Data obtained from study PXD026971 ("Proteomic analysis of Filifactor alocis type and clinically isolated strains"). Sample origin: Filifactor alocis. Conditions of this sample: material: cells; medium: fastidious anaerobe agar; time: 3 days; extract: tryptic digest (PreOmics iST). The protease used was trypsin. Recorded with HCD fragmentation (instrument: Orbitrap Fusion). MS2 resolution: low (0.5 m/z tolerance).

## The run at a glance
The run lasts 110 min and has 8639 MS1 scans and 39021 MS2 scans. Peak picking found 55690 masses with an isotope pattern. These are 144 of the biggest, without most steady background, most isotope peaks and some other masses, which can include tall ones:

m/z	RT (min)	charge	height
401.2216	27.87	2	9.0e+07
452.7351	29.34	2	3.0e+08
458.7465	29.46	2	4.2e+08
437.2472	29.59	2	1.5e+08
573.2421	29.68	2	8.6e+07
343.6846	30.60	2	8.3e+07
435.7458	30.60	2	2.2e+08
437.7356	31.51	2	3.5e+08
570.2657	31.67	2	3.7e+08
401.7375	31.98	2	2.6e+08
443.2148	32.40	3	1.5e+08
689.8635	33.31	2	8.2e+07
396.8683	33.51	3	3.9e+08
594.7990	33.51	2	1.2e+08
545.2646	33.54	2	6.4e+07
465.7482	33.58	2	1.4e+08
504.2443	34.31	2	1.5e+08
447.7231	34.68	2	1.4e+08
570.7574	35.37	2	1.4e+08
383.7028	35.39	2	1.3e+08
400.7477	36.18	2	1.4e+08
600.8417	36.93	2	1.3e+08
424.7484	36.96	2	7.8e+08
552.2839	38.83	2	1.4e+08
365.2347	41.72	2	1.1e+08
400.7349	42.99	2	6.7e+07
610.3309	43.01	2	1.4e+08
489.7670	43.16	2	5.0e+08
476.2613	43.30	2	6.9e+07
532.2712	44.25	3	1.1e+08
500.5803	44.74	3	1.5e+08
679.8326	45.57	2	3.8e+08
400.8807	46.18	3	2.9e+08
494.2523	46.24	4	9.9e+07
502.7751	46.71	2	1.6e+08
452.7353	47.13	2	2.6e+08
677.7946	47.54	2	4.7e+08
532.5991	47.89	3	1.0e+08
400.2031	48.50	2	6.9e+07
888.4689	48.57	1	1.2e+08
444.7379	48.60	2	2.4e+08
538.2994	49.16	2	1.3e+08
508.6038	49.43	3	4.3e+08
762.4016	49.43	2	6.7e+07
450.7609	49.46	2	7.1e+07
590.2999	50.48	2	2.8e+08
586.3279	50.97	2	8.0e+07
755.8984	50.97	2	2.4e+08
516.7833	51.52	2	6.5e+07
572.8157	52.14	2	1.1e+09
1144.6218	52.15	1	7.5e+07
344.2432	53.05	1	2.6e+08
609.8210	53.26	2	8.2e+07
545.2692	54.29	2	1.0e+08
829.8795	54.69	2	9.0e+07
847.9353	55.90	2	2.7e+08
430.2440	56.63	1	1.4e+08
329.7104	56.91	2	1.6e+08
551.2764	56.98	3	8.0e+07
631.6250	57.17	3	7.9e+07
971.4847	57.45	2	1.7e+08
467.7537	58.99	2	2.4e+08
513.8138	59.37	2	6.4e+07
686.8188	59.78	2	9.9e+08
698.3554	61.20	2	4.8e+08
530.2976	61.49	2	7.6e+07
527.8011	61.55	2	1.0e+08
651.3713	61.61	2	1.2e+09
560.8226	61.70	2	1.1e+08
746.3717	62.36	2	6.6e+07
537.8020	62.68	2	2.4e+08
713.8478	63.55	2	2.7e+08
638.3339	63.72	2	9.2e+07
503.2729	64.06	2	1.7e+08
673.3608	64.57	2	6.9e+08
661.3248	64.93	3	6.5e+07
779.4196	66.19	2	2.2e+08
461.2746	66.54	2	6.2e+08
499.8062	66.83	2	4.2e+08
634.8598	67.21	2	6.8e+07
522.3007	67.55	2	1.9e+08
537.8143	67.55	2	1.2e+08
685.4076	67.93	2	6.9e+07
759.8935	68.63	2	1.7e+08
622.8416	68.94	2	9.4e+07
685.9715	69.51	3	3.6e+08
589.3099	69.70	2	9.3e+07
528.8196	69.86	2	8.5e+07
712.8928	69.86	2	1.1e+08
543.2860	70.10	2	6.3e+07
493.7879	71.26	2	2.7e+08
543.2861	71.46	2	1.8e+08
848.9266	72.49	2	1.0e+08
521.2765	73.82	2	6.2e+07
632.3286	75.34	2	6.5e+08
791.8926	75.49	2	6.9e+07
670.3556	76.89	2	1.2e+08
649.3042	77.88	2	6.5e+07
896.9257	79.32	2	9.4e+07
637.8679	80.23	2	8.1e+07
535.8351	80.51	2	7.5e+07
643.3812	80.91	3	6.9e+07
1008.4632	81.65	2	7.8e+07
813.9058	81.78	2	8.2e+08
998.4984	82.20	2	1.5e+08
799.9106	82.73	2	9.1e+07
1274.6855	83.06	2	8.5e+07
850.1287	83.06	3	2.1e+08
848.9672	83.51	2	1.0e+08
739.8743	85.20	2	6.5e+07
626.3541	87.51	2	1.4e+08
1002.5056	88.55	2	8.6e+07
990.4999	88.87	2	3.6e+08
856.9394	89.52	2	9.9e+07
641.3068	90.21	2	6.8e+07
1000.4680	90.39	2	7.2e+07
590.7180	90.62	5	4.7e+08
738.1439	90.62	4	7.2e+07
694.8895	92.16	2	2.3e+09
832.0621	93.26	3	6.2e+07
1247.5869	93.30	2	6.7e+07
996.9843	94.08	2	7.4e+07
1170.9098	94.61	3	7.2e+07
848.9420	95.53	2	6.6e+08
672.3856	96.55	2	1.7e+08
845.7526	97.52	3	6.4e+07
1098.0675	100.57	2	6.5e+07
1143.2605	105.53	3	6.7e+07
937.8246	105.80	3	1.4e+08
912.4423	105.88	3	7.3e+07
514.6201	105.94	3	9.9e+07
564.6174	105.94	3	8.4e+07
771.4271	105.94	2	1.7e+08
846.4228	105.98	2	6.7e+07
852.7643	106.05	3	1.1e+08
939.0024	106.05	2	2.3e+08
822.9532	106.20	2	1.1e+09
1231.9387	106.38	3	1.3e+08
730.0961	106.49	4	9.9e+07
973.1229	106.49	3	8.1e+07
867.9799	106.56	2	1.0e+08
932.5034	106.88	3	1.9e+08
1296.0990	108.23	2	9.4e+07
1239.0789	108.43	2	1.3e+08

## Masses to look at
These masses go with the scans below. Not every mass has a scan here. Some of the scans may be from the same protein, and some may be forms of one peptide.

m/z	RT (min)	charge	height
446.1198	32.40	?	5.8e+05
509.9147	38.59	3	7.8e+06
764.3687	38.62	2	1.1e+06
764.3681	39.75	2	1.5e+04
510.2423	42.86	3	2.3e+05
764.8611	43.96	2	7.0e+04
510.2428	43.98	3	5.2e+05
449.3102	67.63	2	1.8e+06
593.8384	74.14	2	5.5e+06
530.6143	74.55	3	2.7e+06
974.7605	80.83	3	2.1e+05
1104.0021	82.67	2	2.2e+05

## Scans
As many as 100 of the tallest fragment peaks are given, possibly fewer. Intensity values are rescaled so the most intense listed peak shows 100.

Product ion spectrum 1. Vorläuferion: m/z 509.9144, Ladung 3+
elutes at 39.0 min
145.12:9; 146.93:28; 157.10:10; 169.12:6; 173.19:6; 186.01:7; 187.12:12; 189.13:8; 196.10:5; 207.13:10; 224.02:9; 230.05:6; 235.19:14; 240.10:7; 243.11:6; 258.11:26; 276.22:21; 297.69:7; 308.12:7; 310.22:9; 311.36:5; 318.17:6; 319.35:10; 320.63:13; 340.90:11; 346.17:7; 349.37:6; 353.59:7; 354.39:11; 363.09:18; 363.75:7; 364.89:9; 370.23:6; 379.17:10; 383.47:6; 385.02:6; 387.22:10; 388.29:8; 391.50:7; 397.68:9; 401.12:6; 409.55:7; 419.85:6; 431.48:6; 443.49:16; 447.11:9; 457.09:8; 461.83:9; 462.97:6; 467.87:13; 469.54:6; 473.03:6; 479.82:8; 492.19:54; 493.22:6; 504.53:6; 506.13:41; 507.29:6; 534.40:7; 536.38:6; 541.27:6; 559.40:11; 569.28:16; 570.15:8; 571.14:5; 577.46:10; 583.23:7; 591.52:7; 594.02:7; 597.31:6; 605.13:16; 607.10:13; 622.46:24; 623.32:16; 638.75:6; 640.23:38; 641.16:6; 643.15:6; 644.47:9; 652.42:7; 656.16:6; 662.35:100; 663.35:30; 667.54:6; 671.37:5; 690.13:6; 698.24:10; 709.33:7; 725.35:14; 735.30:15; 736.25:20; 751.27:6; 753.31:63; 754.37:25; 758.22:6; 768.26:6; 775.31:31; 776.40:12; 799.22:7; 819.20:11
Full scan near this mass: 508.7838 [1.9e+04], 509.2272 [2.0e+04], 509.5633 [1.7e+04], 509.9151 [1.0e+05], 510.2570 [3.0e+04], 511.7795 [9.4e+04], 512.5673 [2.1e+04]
Annotation: [(146.93, "y1 +K"), (276.22, "y2 +E"), (506.13, "y4 +DD"), (605.13, "y5 +V"), (662.35, "y6 +G"), (775.31, "y7 +I"), (640.23, "b6"), (320.63, "b6(2+)"), (753.31, "b7 +L"), (258.11, "y2-18"), (189.13, "a2"), (569.28, "b5 or b11(2+)"), (507.29, "y4 isotope"), (641.16, "b6 isotope"), (663.35, "y6 isotope"), (754.37, "b7 isotope"), (776.40, "y7 isotope")]
Candidate sequences:
1. SENHTALIGVDDEK, 99%
Protein: Transcriptional regulator (HMPREF0389_01517, D6GTS8)

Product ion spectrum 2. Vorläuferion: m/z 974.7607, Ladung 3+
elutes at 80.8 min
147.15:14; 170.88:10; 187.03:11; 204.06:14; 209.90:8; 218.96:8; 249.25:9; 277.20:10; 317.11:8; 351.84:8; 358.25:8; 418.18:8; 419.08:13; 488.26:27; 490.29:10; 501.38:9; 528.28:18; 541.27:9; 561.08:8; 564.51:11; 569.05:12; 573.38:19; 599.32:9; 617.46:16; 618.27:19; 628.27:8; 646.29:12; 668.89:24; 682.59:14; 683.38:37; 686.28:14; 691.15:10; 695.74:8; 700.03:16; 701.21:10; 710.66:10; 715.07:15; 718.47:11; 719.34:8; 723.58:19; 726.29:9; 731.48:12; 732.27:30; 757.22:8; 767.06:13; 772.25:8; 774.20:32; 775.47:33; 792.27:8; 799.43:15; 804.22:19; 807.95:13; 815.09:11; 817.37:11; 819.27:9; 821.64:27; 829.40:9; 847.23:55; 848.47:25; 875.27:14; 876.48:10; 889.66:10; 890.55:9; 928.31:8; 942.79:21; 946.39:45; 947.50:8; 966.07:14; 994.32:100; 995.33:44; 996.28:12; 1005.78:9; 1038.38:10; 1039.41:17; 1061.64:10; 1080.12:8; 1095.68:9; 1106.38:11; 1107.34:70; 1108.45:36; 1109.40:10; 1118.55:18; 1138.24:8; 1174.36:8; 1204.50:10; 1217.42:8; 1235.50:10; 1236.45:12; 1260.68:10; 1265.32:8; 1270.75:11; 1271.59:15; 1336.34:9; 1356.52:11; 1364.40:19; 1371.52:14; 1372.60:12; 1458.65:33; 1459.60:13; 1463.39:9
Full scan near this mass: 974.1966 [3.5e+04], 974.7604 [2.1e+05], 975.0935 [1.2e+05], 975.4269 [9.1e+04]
Annotation: no assignments
Candidate sequences: no reliable match

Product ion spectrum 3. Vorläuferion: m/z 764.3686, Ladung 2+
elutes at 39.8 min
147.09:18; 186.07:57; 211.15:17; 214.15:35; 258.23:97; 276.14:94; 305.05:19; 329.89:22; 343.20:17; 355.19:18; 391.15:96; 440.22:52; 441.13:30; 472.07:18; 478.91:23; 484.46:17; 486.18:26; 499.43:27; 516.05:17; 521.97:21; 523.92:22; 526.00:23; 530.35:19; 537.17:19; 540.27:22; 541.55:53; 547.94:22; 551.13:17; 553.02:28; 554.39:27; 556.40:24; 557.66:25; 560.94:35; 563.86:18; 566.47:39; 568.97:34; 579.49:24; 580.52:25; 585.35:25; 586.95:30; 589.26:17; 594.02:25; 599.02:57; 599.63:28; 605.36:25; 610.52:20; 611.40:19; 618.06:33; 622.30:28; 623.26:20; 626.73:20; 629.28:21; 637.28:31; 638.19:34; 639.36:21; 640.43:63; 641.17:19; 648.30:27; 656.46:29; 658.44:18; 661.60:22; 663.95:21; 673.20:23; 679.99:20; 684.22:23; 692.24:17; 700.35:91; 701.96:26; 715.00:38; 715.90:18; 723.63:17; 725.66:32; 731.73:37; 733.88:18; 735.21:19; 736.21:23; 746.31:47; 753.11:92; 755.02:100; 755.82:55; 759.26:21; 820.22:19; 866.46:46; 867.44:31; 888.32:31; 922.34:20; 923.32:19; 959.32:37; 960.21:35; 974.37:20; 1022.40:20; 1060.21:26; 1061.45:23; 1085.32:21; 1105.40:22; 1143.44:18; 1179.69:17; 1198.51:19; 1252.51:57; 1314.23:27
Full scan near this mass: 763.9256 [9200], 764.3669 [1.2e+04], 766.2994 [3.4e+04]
Same neutral mass as scan 1, in a different charge state. The peaks in common include scan 1's b6, b7, y1, y2 and y5.
Annotation: [(147.09, "y1 +K"), (276.14, "y2 +E"), (391.15, "y3 +D"), (605.36, "y5 +VD"), (888.32, "y8 +LIG"), (959.32, "y9 +A"), (656.46, "y12(2+) +NHT"), (640.43, "b6"), (753.11, "b7 +L"), (866.46, "b8 +I"), (1022.40, "b10 +GV"), (1252.51, "b12 +DD"), (551.13, "b5-18"), (622.30, "b6-18"), (735.21, "b7-18"), (736.21, "b7-17"), (755.02, "precursor-18(2+)"), (867.44, "b8 isotope")]
Candidate sequences:
1. SENHTALIGVDDEK, 99%
Protein: Transcriptional regulator (HMPREF0389_01517, D6GTS8)

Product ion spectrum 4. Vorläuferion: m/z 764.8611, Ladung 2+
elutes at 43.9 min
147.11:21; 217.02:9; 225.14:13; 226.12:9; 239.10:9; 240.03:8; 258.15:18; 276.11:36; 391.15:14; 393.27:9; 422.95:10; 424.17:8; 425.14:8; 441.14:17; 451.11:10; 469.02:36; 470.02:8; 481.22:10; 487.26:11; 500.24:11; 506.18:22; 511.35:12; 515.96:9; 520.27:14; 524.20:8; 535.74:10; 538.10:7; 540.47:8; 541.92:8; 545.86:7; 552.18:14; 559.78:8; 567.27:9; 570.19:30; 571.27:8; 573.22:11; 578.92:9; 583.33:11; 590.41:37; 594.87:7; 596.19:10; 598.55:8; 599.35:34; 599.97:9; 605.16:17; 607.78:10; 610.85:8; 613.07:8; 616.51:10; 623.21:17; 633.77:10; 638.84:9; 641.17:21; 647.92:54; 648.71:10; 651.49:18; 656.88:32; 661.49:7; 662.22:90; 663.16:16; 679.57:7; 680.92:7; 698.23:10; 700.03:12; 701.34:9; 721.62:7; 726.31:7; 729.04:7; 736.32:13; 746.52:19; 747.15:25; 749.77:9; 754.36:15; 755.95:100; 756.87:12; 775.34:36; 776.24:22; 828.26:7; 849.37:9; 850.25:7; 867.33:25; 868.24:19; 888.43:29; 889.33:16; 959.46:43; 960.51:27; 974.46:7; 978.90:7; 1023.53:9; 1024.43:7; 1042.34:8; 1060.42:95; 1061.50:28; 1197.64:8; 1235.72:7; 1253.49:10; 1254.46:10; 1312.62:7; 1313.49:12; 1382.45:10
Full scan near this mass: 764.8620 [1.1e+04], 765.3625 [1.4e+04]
Relative to scan 3, this peptide measures about 0.98 Da heavier. The peaks in common include that scan's y1, y2, y3, y5, y8, y9 and y12(2+).
Annotation: [(147.11, "y1 +K"), (276.11, "y2 +E"), (391.15, "y3 +D"), (506.18, "y4 +D"), (605.16, "y5 +V"), (662.22, "y6 +G"), (775.34, "y7 +I"), (888.43, "y8 +L"), (959.46, "y9 +A"), (1060.42, "y10 +T"), (1197.64, "y11 +H"), (599.35, "y11(2+)"), (1312.62, "y12 +N[+0.9840]"), (656.88, "y12(2+)"), (217.02, "b2 +SE"), (469.02, "b4 +N[+0.9840]H"), (570.19, "b5 +T"), (641.17, "b6 +A"), (754.36, "b7 +L"), (867.33, "b8 +I"), (1023.53, "b10 +GV"), (1253.49, "b12 +DD"), (1382.45, "b13 +E"), (258.15, "y2-18"), (590.41, "y11-18(2+)"), (647.92, "y12-18(2+)"), (451.11, "b4-18"), (552.18, "b5-18"), (623.21, "b6-18"), (736.32, "b7-18"), (849.37, "b8-18"), (441.14, "a4"), (613.07, "a6"), (726.31, "a7"), (755.95, "precursor-18(2+)"), (470.02, "b4 isotope"), (571.27, "b5 isotope"), (663.16, "y6 isotope"), (776.24, "y7 isotope"), (889.33, "y8 isotope"), (960.51, "y9 isotope"), (1061.50, "y10 isotope"), (1254.46, "b12 isotope")]
Candidate sequences:
1. SEN[+0.9840]HTALIGVDDEK, 99%
Protein: Transcriptional regulator (HMPREF0389_01517, D6GTS8)

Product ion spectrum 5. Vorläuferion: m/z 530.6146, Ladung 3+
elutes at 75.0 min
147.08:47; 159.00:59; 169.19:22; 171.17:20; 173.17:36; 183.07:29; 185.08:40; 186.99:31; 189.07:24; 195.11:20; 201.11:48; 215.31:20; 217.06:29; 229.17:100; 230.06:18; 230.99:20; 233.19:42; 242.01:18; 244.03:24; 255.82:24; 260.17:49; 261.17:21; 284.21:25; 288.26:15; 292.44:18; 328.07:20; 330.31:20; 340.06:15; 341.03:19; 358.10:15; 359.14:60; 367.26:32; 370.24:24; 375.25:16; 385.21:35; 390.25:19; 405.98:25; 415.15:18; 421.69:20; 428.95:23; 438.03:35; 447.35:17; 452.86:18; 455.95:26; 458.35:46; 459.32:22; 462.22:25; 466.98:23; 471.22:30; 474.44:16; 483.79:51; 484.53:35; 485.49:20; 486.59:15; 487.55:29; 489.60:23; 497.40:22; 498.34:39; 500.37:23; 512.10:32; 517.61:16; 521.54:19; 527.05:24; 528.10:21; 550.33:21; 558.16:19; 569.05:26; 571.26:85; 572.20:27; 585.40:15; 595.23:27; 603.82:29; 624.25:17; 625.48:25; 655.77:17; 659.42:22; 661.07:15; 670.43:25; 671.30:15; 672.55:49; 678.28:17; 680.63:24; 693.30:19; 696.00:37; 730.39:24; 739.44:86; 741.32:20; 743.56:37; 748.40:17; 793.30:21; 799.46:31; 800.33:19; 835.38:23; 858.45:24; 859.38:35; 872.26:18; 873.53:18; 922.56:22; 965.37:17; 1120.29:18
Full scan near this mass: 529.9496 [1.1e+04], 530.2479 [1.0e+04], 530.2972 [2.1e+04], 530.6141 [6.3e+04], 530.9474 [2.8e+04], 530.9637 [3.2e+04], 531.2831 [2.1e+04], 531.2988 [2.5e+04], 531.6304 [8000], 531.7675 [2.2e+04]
Annotation: no assignments
Candidate sequences: none found

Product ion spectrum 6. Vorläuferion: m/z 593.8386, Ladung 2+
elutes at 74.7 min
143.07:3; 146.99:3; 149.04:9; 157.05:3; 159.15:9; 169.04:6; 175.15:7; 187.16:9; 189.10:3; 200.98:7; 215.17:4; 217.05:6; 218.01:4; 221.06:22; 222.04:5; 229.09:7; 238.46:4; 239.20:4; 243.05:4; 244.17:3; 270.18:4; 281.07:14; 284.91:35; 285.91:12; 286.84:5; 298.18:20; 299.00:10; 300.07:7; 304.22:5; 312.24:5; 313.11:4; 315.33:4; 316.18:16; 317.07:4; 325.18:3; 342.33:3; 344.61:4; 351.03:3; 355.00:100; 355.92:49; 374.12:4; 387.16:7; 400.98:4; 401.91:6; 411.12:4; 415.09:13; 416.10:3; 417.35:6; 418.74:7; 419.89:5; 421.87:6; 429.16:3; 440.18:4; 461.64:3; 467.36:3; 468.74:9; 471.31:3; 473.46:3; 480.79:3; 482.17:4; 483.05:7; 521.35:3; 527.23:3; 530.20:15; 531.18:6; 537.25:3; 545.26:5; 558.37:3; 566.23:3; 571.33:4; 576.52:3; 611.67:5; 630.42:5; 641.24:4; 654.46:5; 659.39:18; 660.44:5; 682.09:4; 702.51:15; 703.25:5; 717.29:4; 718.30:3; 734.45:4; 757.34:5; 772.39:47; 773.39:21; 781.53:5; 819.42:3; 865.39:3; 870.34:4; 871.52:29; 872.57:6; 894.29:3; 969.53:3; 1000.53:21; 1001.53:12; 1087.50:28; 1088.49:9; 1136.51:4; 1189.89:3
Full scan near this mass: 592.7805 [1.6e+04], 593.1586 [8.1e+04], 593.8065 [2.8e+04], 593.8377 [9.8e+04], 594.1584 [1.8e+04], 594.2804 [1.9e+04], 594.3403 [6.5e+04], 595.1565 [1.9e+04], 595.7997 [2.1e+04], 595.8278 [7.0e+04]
Annotation: [(175.15, "y1 +R"), (304.22, "y2 +E"), (417.35, "y3 +I"), (530.20, "y4 +I"), (659.39, "y5 +E"), (772.39, "y6 +L"), (871.52, "y7 +V"), (1000.53, "y8 +E"), (1087.50, "y9 +S"), (187.16, "b2 +VS"), (316.18, "b3 +E"), (415.09, "b4 +V"), (157.05, "y1-18"), (641.24, "y5-18"), (169.04, "b2-18"), (298.18, "b3-18"), (865.39, "b8-18"), (159.15, "a2"), (416.10, "b4 isotope"), (531.18, "y4 isotope"), (660.44, "y5 isotope"), (773.39, "y6 isotope"), (872.57, "y7 isotope"), (1001.53, "y8 isotope"), (1088.49, "y9 isotope")]
Candidate sequences:
1. VSEVLEIIER, 99%
Protein: Transcriptional regulator (HMPREF0389_01517, D6GTS8)

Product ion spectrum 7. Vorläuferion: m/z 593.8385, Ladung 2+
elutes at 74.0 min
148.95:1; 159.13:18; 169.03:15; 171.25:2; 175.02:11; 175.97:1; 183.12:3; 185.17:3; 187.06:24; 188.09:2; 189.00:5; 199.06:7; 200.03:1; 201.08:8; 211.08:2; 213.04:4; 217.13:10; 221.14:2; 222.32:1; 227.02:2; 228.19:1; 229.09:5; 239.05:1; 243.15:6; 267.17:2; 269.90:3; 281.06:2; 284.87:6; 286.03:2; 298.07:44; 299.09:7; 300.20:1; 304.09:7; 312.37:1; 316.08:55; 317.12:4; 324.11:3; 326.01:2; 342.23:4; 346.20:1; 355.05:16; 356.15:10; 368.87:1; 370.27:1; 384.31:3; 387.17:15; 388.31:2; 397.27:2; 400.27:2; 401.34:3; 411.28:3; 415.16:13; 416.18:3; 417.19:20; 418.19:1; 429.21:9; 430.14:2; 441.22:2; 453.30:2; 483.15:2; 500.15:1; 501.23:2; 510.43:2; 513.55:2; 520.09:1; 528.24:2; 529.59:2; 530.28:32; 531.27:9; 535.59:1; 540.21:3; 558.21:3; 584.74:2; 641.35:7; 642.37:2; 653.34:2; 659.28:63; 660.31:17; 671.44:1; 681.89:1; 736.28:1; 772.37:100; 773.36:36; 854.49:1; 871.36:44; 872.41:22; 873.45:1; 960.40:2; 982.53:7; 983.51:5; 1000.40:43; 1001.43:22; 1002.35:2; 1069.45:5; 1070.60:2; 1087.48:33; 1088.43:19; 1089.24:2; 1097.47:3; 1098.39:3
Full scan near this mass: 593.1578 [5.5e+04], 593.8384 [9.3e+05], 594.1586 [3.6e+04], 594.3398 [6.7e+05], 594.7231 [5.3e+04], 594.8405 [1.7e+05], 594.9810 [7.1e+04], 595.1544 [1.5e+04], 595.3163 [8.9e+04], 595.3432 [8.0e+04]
Same precursor as scan 6. Shared peaks include scan 6's y2, y3, y4, y5, y6, y7, y8 and y9.
Annotation: [(175.02, "y1 +R"), (304.09, "y2 +E"), (417.19, "y3 +I"), (530.28, "y4 +I"), (659.28, "y5 +E"), (772.37, "y6 +L"), (871.36, "y7 +V"), (1000.40, "y8 +E"), (1087.48, "y9 +S"), (187.06, "b2 +VS"), (316.08, "b3 +E"), (415.16, "b4 +V"), (528.24, "b5 +L"), (641.35, "y5-18"), (982.53, "y8-18"), (1069.45, "y9-18"), (169.03, "b2-18"), (298.07, "b3-18"), (159.13, "a2"), (387.17, "a4"), (416.18, "b4 isotope"), (418.19, "y3 isotope"), (531.27, "y4 isotope"), (642.37, "y5-18 isotope"), (660.31, "y5 isotope"), (773.36, "y6 isotope"), (872.41, "y7 isotope"), (1001.43, "y8 isotope"), (1070.60, "y9-18 isotope"), (1088.43, "y9 isotope")]
Candidate sequences:
1. VSEVLEIIER, 99%
Protein: Transcriptional regulator (HMPREF0389_01517, D6GTS8)

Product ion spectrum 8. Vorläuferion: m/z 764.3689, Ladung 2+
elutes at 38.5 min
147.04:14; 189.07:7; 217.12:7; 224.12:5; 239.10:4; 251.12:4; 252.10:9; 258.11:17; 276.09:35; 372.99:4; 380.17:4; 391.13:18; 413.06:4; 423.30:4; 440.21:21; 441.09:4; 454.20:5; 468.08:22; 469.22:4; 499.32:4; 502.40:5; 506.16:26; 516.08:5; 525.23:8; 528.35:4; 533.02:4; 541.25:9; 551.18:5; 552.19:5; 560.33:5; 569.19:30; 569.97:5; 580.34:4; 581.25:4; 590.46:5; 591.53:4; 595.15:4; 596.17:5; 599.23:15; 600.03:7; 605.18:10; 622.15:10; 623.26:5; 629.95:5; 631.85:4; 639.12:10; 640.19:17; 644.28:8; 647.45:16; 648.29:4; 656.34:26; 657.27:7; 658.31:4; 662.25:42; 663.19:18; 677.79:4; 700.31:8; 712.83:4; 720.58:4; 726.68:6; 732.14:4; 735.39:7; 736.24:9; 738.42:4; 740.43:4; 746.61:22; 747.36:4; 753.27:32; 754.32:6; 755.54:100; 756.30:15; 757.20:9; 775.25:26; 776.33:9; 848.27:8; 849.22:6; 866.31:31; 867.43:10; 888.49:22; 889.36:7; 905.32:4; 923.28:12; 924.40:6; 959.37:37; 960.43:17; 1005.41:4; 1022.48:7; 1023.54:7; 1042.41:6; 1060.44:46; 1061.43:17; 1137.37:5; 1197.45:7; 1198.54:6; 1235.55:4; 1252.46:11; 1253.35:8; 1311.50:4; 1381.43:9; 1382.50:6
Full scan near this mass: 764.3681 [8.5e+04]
The same precursor as scan 3. Recurring here: scan 3's b12, y1, y2, y3, y5, y8, y9 and y12(2+).
Annotation: [(147.04, "y1 +K"), (276.09, "y2 +E"), (391.13, "y3 +D"), (506.16, "y4 +D"), (605.18, "y5 +V"), (662.25, "y6 +G"), (775.25, "y7 +I"), (888.49, "y8 +L"), (959.37, "y9 +A"), (1060.44, "y10 +T"), (1197.45, "y11 +H"), (599.23, "y11(2+)"), (1311.50, "y12 +N"), (656.34, "y12(2+)"), (217.12, "b2 +SE"), (468.08, "b4 +NH"), (569.19, "b5 +T"), (640.19, "b6 +A"), (753.27, "b7 +L"), (866.31, "b8 +I"), (923.28, "b9 +G"), (1022.48, "b10 +V"), (1252.46, "b12 +DD"), (1381.43, "b13 +E"), (258.11, "y2-18"), (644.28, "y6-18"), (1042.41, "y10-18"), (647.45, "y12-18(2+)"), (551.18, "b5-18"), (622.15, "b6-18"), (736.24, "b7-17"), (848.27, "b8-18"), (905.32, "b9-18"), (1005.41, "b10-17"), (1235.55, "b12-17"), (189.07, "a2"), (440.21, "a4"), (541.25, "a5"), (755.54, "precursor-18(2+)"), (469.22, "b4 isotope"), (663.19, "y6 isotope"), (754.32, "b7 isotope"), (776.33, "y7 isotope"), (867.43, "b8 isotope"), (889.36, "y8 isotope"), (924.40, "b9 isotope"), (960.43, "y9 isotope"), (1061.43, "y10 isotope"), (1198.54, "y11 isotope"), (1253.35, "b12 isotope"), (1382.50, "b13 isotope")]
Candidate sequences:
1. SENHTALIGVDDEK, 99%
Protein: Transcriptional regulator (HMPREF0389_01517, D6GTS8)

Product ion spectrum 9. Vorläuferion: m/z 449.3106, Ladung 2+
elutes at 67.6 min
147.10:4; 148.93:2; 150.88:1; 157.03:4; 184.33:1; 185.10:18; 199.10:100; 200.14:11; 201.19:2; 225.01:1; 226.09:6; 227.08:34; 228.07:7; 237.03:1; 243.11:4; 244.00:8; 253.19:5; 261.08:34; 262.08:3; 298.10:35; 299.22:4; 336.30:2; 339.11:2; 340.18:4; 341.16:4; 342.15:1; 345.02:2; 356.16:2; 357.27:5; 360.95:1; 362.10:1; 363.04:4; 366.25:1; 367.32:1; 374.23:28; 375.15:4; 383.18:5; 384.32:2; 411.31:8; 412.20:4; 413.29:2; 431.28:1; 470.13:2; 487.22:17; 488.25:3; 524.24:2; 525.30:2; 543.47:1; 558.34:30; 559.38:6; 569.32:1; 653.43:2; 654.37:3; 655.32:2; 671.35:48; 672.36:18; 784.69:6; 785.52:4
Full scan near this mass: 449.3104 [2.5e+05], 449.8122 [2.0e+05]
Annotation: [(147.10, "y1 +K"), (261.08, "y2 +N"), (374.23, "y3 +I"), (487.22, "y4 +I"), (558.34, "y5 +A"), (671.35, "y6 +I"), (336.30, "y6(2+)"), (227.08, "b2 +LI"), (340.18, "b3 +I"), (411.31, "b4 +A"), (243.11, "y2-18"), (654.37, "y6-17"), (199.10, "a2"), (375.15, "y3 isotope"), (488.25, "y4 isotope"), (559.38, "y5 isotope"), (672.36, "y6 isotope")]
Candidate sequences:
1. LIIAIINK, 99%
Protein: Transcriptional regulator (HMPREF0389_01517, D6GTS8)

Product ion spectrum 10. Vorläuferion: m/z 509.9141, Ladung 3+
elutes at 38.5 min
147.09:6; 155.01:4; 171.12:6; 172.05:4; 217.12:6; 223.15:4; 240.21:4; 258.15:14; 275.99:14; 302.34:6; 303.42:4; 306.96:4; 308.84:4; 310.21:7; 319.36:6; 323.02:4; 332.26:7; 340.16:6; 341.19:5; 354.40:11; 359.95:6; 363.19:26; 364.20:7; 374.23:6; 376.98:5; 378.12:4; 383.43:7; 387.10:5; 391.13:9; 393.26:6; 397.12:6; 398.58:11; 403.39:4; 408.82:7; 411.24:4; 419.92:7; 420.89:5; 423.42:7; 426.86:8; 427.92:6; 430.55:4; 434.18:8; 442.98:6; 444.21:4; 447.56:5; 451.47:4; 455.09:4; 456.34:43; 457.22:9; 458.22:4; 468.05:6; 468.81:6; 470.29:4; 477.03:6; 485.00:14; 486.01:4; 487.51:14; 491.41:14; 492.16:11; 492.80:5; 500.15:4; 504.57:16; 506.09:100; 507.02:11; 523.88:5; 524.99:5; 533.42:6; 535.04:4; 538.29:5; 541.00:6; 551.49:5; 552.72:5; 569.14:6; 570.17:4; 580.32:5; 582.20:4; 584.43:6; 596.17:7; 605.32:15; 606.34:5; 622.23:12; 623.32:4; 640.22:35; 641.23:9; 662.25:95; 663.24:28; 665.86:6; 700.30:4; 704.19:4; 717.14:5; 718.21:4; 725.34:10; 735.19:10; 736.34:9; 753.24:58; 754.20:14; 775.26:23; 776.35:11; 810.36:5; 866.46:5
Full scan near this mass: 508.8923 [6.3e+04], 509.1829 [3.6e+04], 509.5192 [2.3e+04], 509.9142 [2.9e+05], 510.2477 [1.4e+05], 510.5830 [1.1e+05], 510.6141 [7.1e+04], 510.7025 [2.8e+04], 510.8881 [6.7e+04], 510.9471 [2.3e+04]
Same precursor as scan 1. The peaks in common include that scan's b6, b7, y1, y2, y4, y5, y6 and y7.
Annotation: [(147.09, "y1 +K"), (275.99, "y2 +E"), (391.13, "y3 +D"), (506.09, "y4 +D"), (605.32, "y5 +V"), (662.25, "y6 +G"), (775.26, "y7 +I"), (468.05, "b4"), (640.22, "b6 +TA"), (753.24, "b7 +L"), (622.23, "b6-18"), (507.02, "y4 isotope"), (606.34, "y5 isotope"), (623.32, "b6-18 isotope"), (641.23, "b6 isotope"), (663.24, "y6 isotope"), (754.20, "b7 isotope"), (776.35, "y7 isotope")]
Candidate sequences:
1. SENHTALIGVDDEK, 99%
Protein: Transcriptional regulator (HMPREF0389_01517, D6GTS8)

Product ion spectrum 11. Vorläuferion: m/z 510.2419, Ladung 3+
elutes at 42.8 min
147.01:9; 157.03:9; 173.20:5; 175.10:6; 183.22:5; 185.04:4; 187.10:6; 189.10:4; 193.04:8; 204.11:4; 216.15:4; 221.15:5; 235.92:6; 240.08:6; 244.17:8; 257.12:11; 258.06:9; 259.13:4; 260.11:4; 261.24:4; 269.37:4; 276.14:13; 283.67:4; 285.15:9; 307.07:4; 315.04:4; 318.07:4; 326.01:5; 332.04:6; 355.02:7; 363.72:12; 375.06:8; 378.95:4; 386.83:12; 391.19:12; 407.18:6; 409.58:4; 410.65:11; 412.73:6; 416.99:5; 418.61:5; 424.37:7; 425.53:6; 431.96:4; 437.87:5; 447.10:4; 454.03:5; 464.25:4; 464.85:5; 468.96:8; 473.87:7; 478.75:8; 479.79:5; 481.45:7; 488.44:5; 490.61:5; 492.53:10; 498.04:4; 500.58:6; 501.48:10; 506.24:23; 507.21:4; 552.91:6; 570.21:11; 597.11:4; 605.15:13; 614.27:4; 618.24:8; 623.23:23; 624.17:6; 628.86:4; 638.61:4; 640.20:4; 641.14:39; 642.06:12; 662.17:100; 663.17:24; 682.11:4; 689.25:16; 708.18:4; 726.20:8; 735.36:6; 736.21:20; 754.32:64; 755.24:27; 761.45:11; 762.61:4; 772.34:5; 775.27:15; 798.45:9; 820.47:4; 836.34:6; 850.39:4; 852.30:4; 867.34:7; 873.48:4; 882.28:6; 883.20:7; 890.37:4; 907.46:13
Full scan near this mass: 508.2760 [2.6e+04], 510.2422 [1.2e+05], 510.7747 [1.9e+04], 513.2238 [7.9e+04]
The same neutral mass as scan 4, at another charge. Recurring here: scan 4's b8, y1, y2, y3, y4, y5, y6 and y7.
Annotation: [(147.01, "y1 +K"), (276.14, "y2 +E"), (391.19, "y3 +D"), (506.24, "y4 +D"), (605.15, "y5 +V"), (662.17, "y6 +G"), (775.27, "y7 +I"), (332.04, "b3 +SEN[+0.9840]"), (570.21, "b5 +HT"), (641.14, "b6 +A"), (754.32, "b7 +L"), (867.34, "b8 +I"), (623.23, "b6-18"), (736.21, "b7-18"), (507.21, "y4 isotope"), (642.06, "b6 isotope"), (663.17, "y6 isotope"), (755.24, "b7 isotope")]
Candidate sequences:
1. SEN[+0.9840]HTALIGVDDEK, 90%
Protein: Transcriptional regulator (HMPREF0389_01517, D6GTS8)

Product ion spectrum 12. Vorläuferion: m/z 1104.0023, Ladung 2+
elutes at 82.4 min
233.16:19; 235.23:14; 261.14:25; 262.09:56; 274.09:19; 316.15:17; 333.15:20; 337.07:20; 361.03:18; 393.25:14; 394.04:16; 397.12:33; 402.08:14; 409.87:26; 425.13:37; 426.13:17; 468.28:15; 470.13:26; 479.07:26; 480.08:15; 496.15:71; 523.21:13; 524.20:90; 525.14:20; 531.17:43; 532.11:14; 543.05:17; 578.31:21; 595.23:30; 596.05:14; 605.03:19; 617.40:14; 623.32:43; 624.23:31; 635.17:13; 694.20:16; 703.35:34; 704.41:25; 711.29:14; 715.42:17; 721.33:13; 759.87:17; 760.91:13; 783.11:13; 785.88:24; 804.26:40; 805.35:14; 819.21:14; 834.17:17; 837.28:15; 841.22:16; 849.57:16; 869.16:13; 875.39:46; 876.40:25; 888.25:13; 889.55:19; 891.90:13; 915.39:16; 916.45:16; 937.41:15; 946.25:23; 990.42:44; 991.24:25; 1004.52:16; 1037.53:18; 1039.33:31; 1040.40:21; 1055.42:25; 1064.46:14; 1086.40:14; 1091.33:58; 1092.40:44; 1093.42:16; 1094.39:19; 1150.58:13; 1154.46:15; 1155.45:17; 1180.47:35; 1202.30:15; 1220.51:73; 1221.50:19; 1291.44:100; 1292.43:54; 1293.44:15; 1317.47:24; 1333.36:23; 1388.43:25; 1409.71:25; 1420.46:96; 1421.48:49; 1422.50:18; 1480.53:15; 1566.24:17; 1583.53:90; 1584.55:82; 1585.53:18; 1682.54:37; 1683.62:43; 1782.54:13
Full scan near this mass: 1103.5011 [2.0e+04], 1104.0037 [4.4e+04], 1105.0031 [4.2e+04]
Annotation: no assignments
Candidate sequences: no peptide assigned

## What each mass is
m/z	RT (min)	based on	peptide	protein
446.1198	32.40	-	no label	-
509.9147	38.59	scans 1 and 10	SENHTALIGVDDEK	Transcriptional regulator (D6GTS8)
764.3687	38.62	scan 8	SENHTALIGVDDEK	Transcriptional regulator (D6GTS8)
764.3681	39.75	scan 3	SENHTALIGVDDEK	Transcriptional regulator (D6GTS8)
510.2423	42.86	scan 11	SEN[+0.9840]HTALIGVDDEK	Transcriptional regulator (D6GTS8)
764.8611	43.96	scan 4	SEN[+0.9840]HTALIGVDDEK	Transcriptional regulator (D6GTS8)
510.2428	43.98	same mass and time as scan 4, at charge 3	SEN[+0.9840]HTALIGVDDEK	Transcriptional regulator (D6GTS8)
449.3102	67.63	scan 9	LIIAIINK	Transcriptional regulator (D6GTS8)
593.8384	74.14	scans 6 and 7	VSEVLEIIER	Transcriptional regulator (D6GTS8)
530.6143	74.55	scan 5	no label	-
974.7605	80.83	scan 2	no label	-
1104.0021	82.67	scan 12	no label	-

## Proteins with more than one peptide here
- Scans 1, 3, 4, 6, 7, 8, 9, 10 and 11: 3 peptides of Transcriptional regulator (HMPREF0389_01517, D6GTS8). These scans cover residues 3-10 and 39-62 of its 109 residues.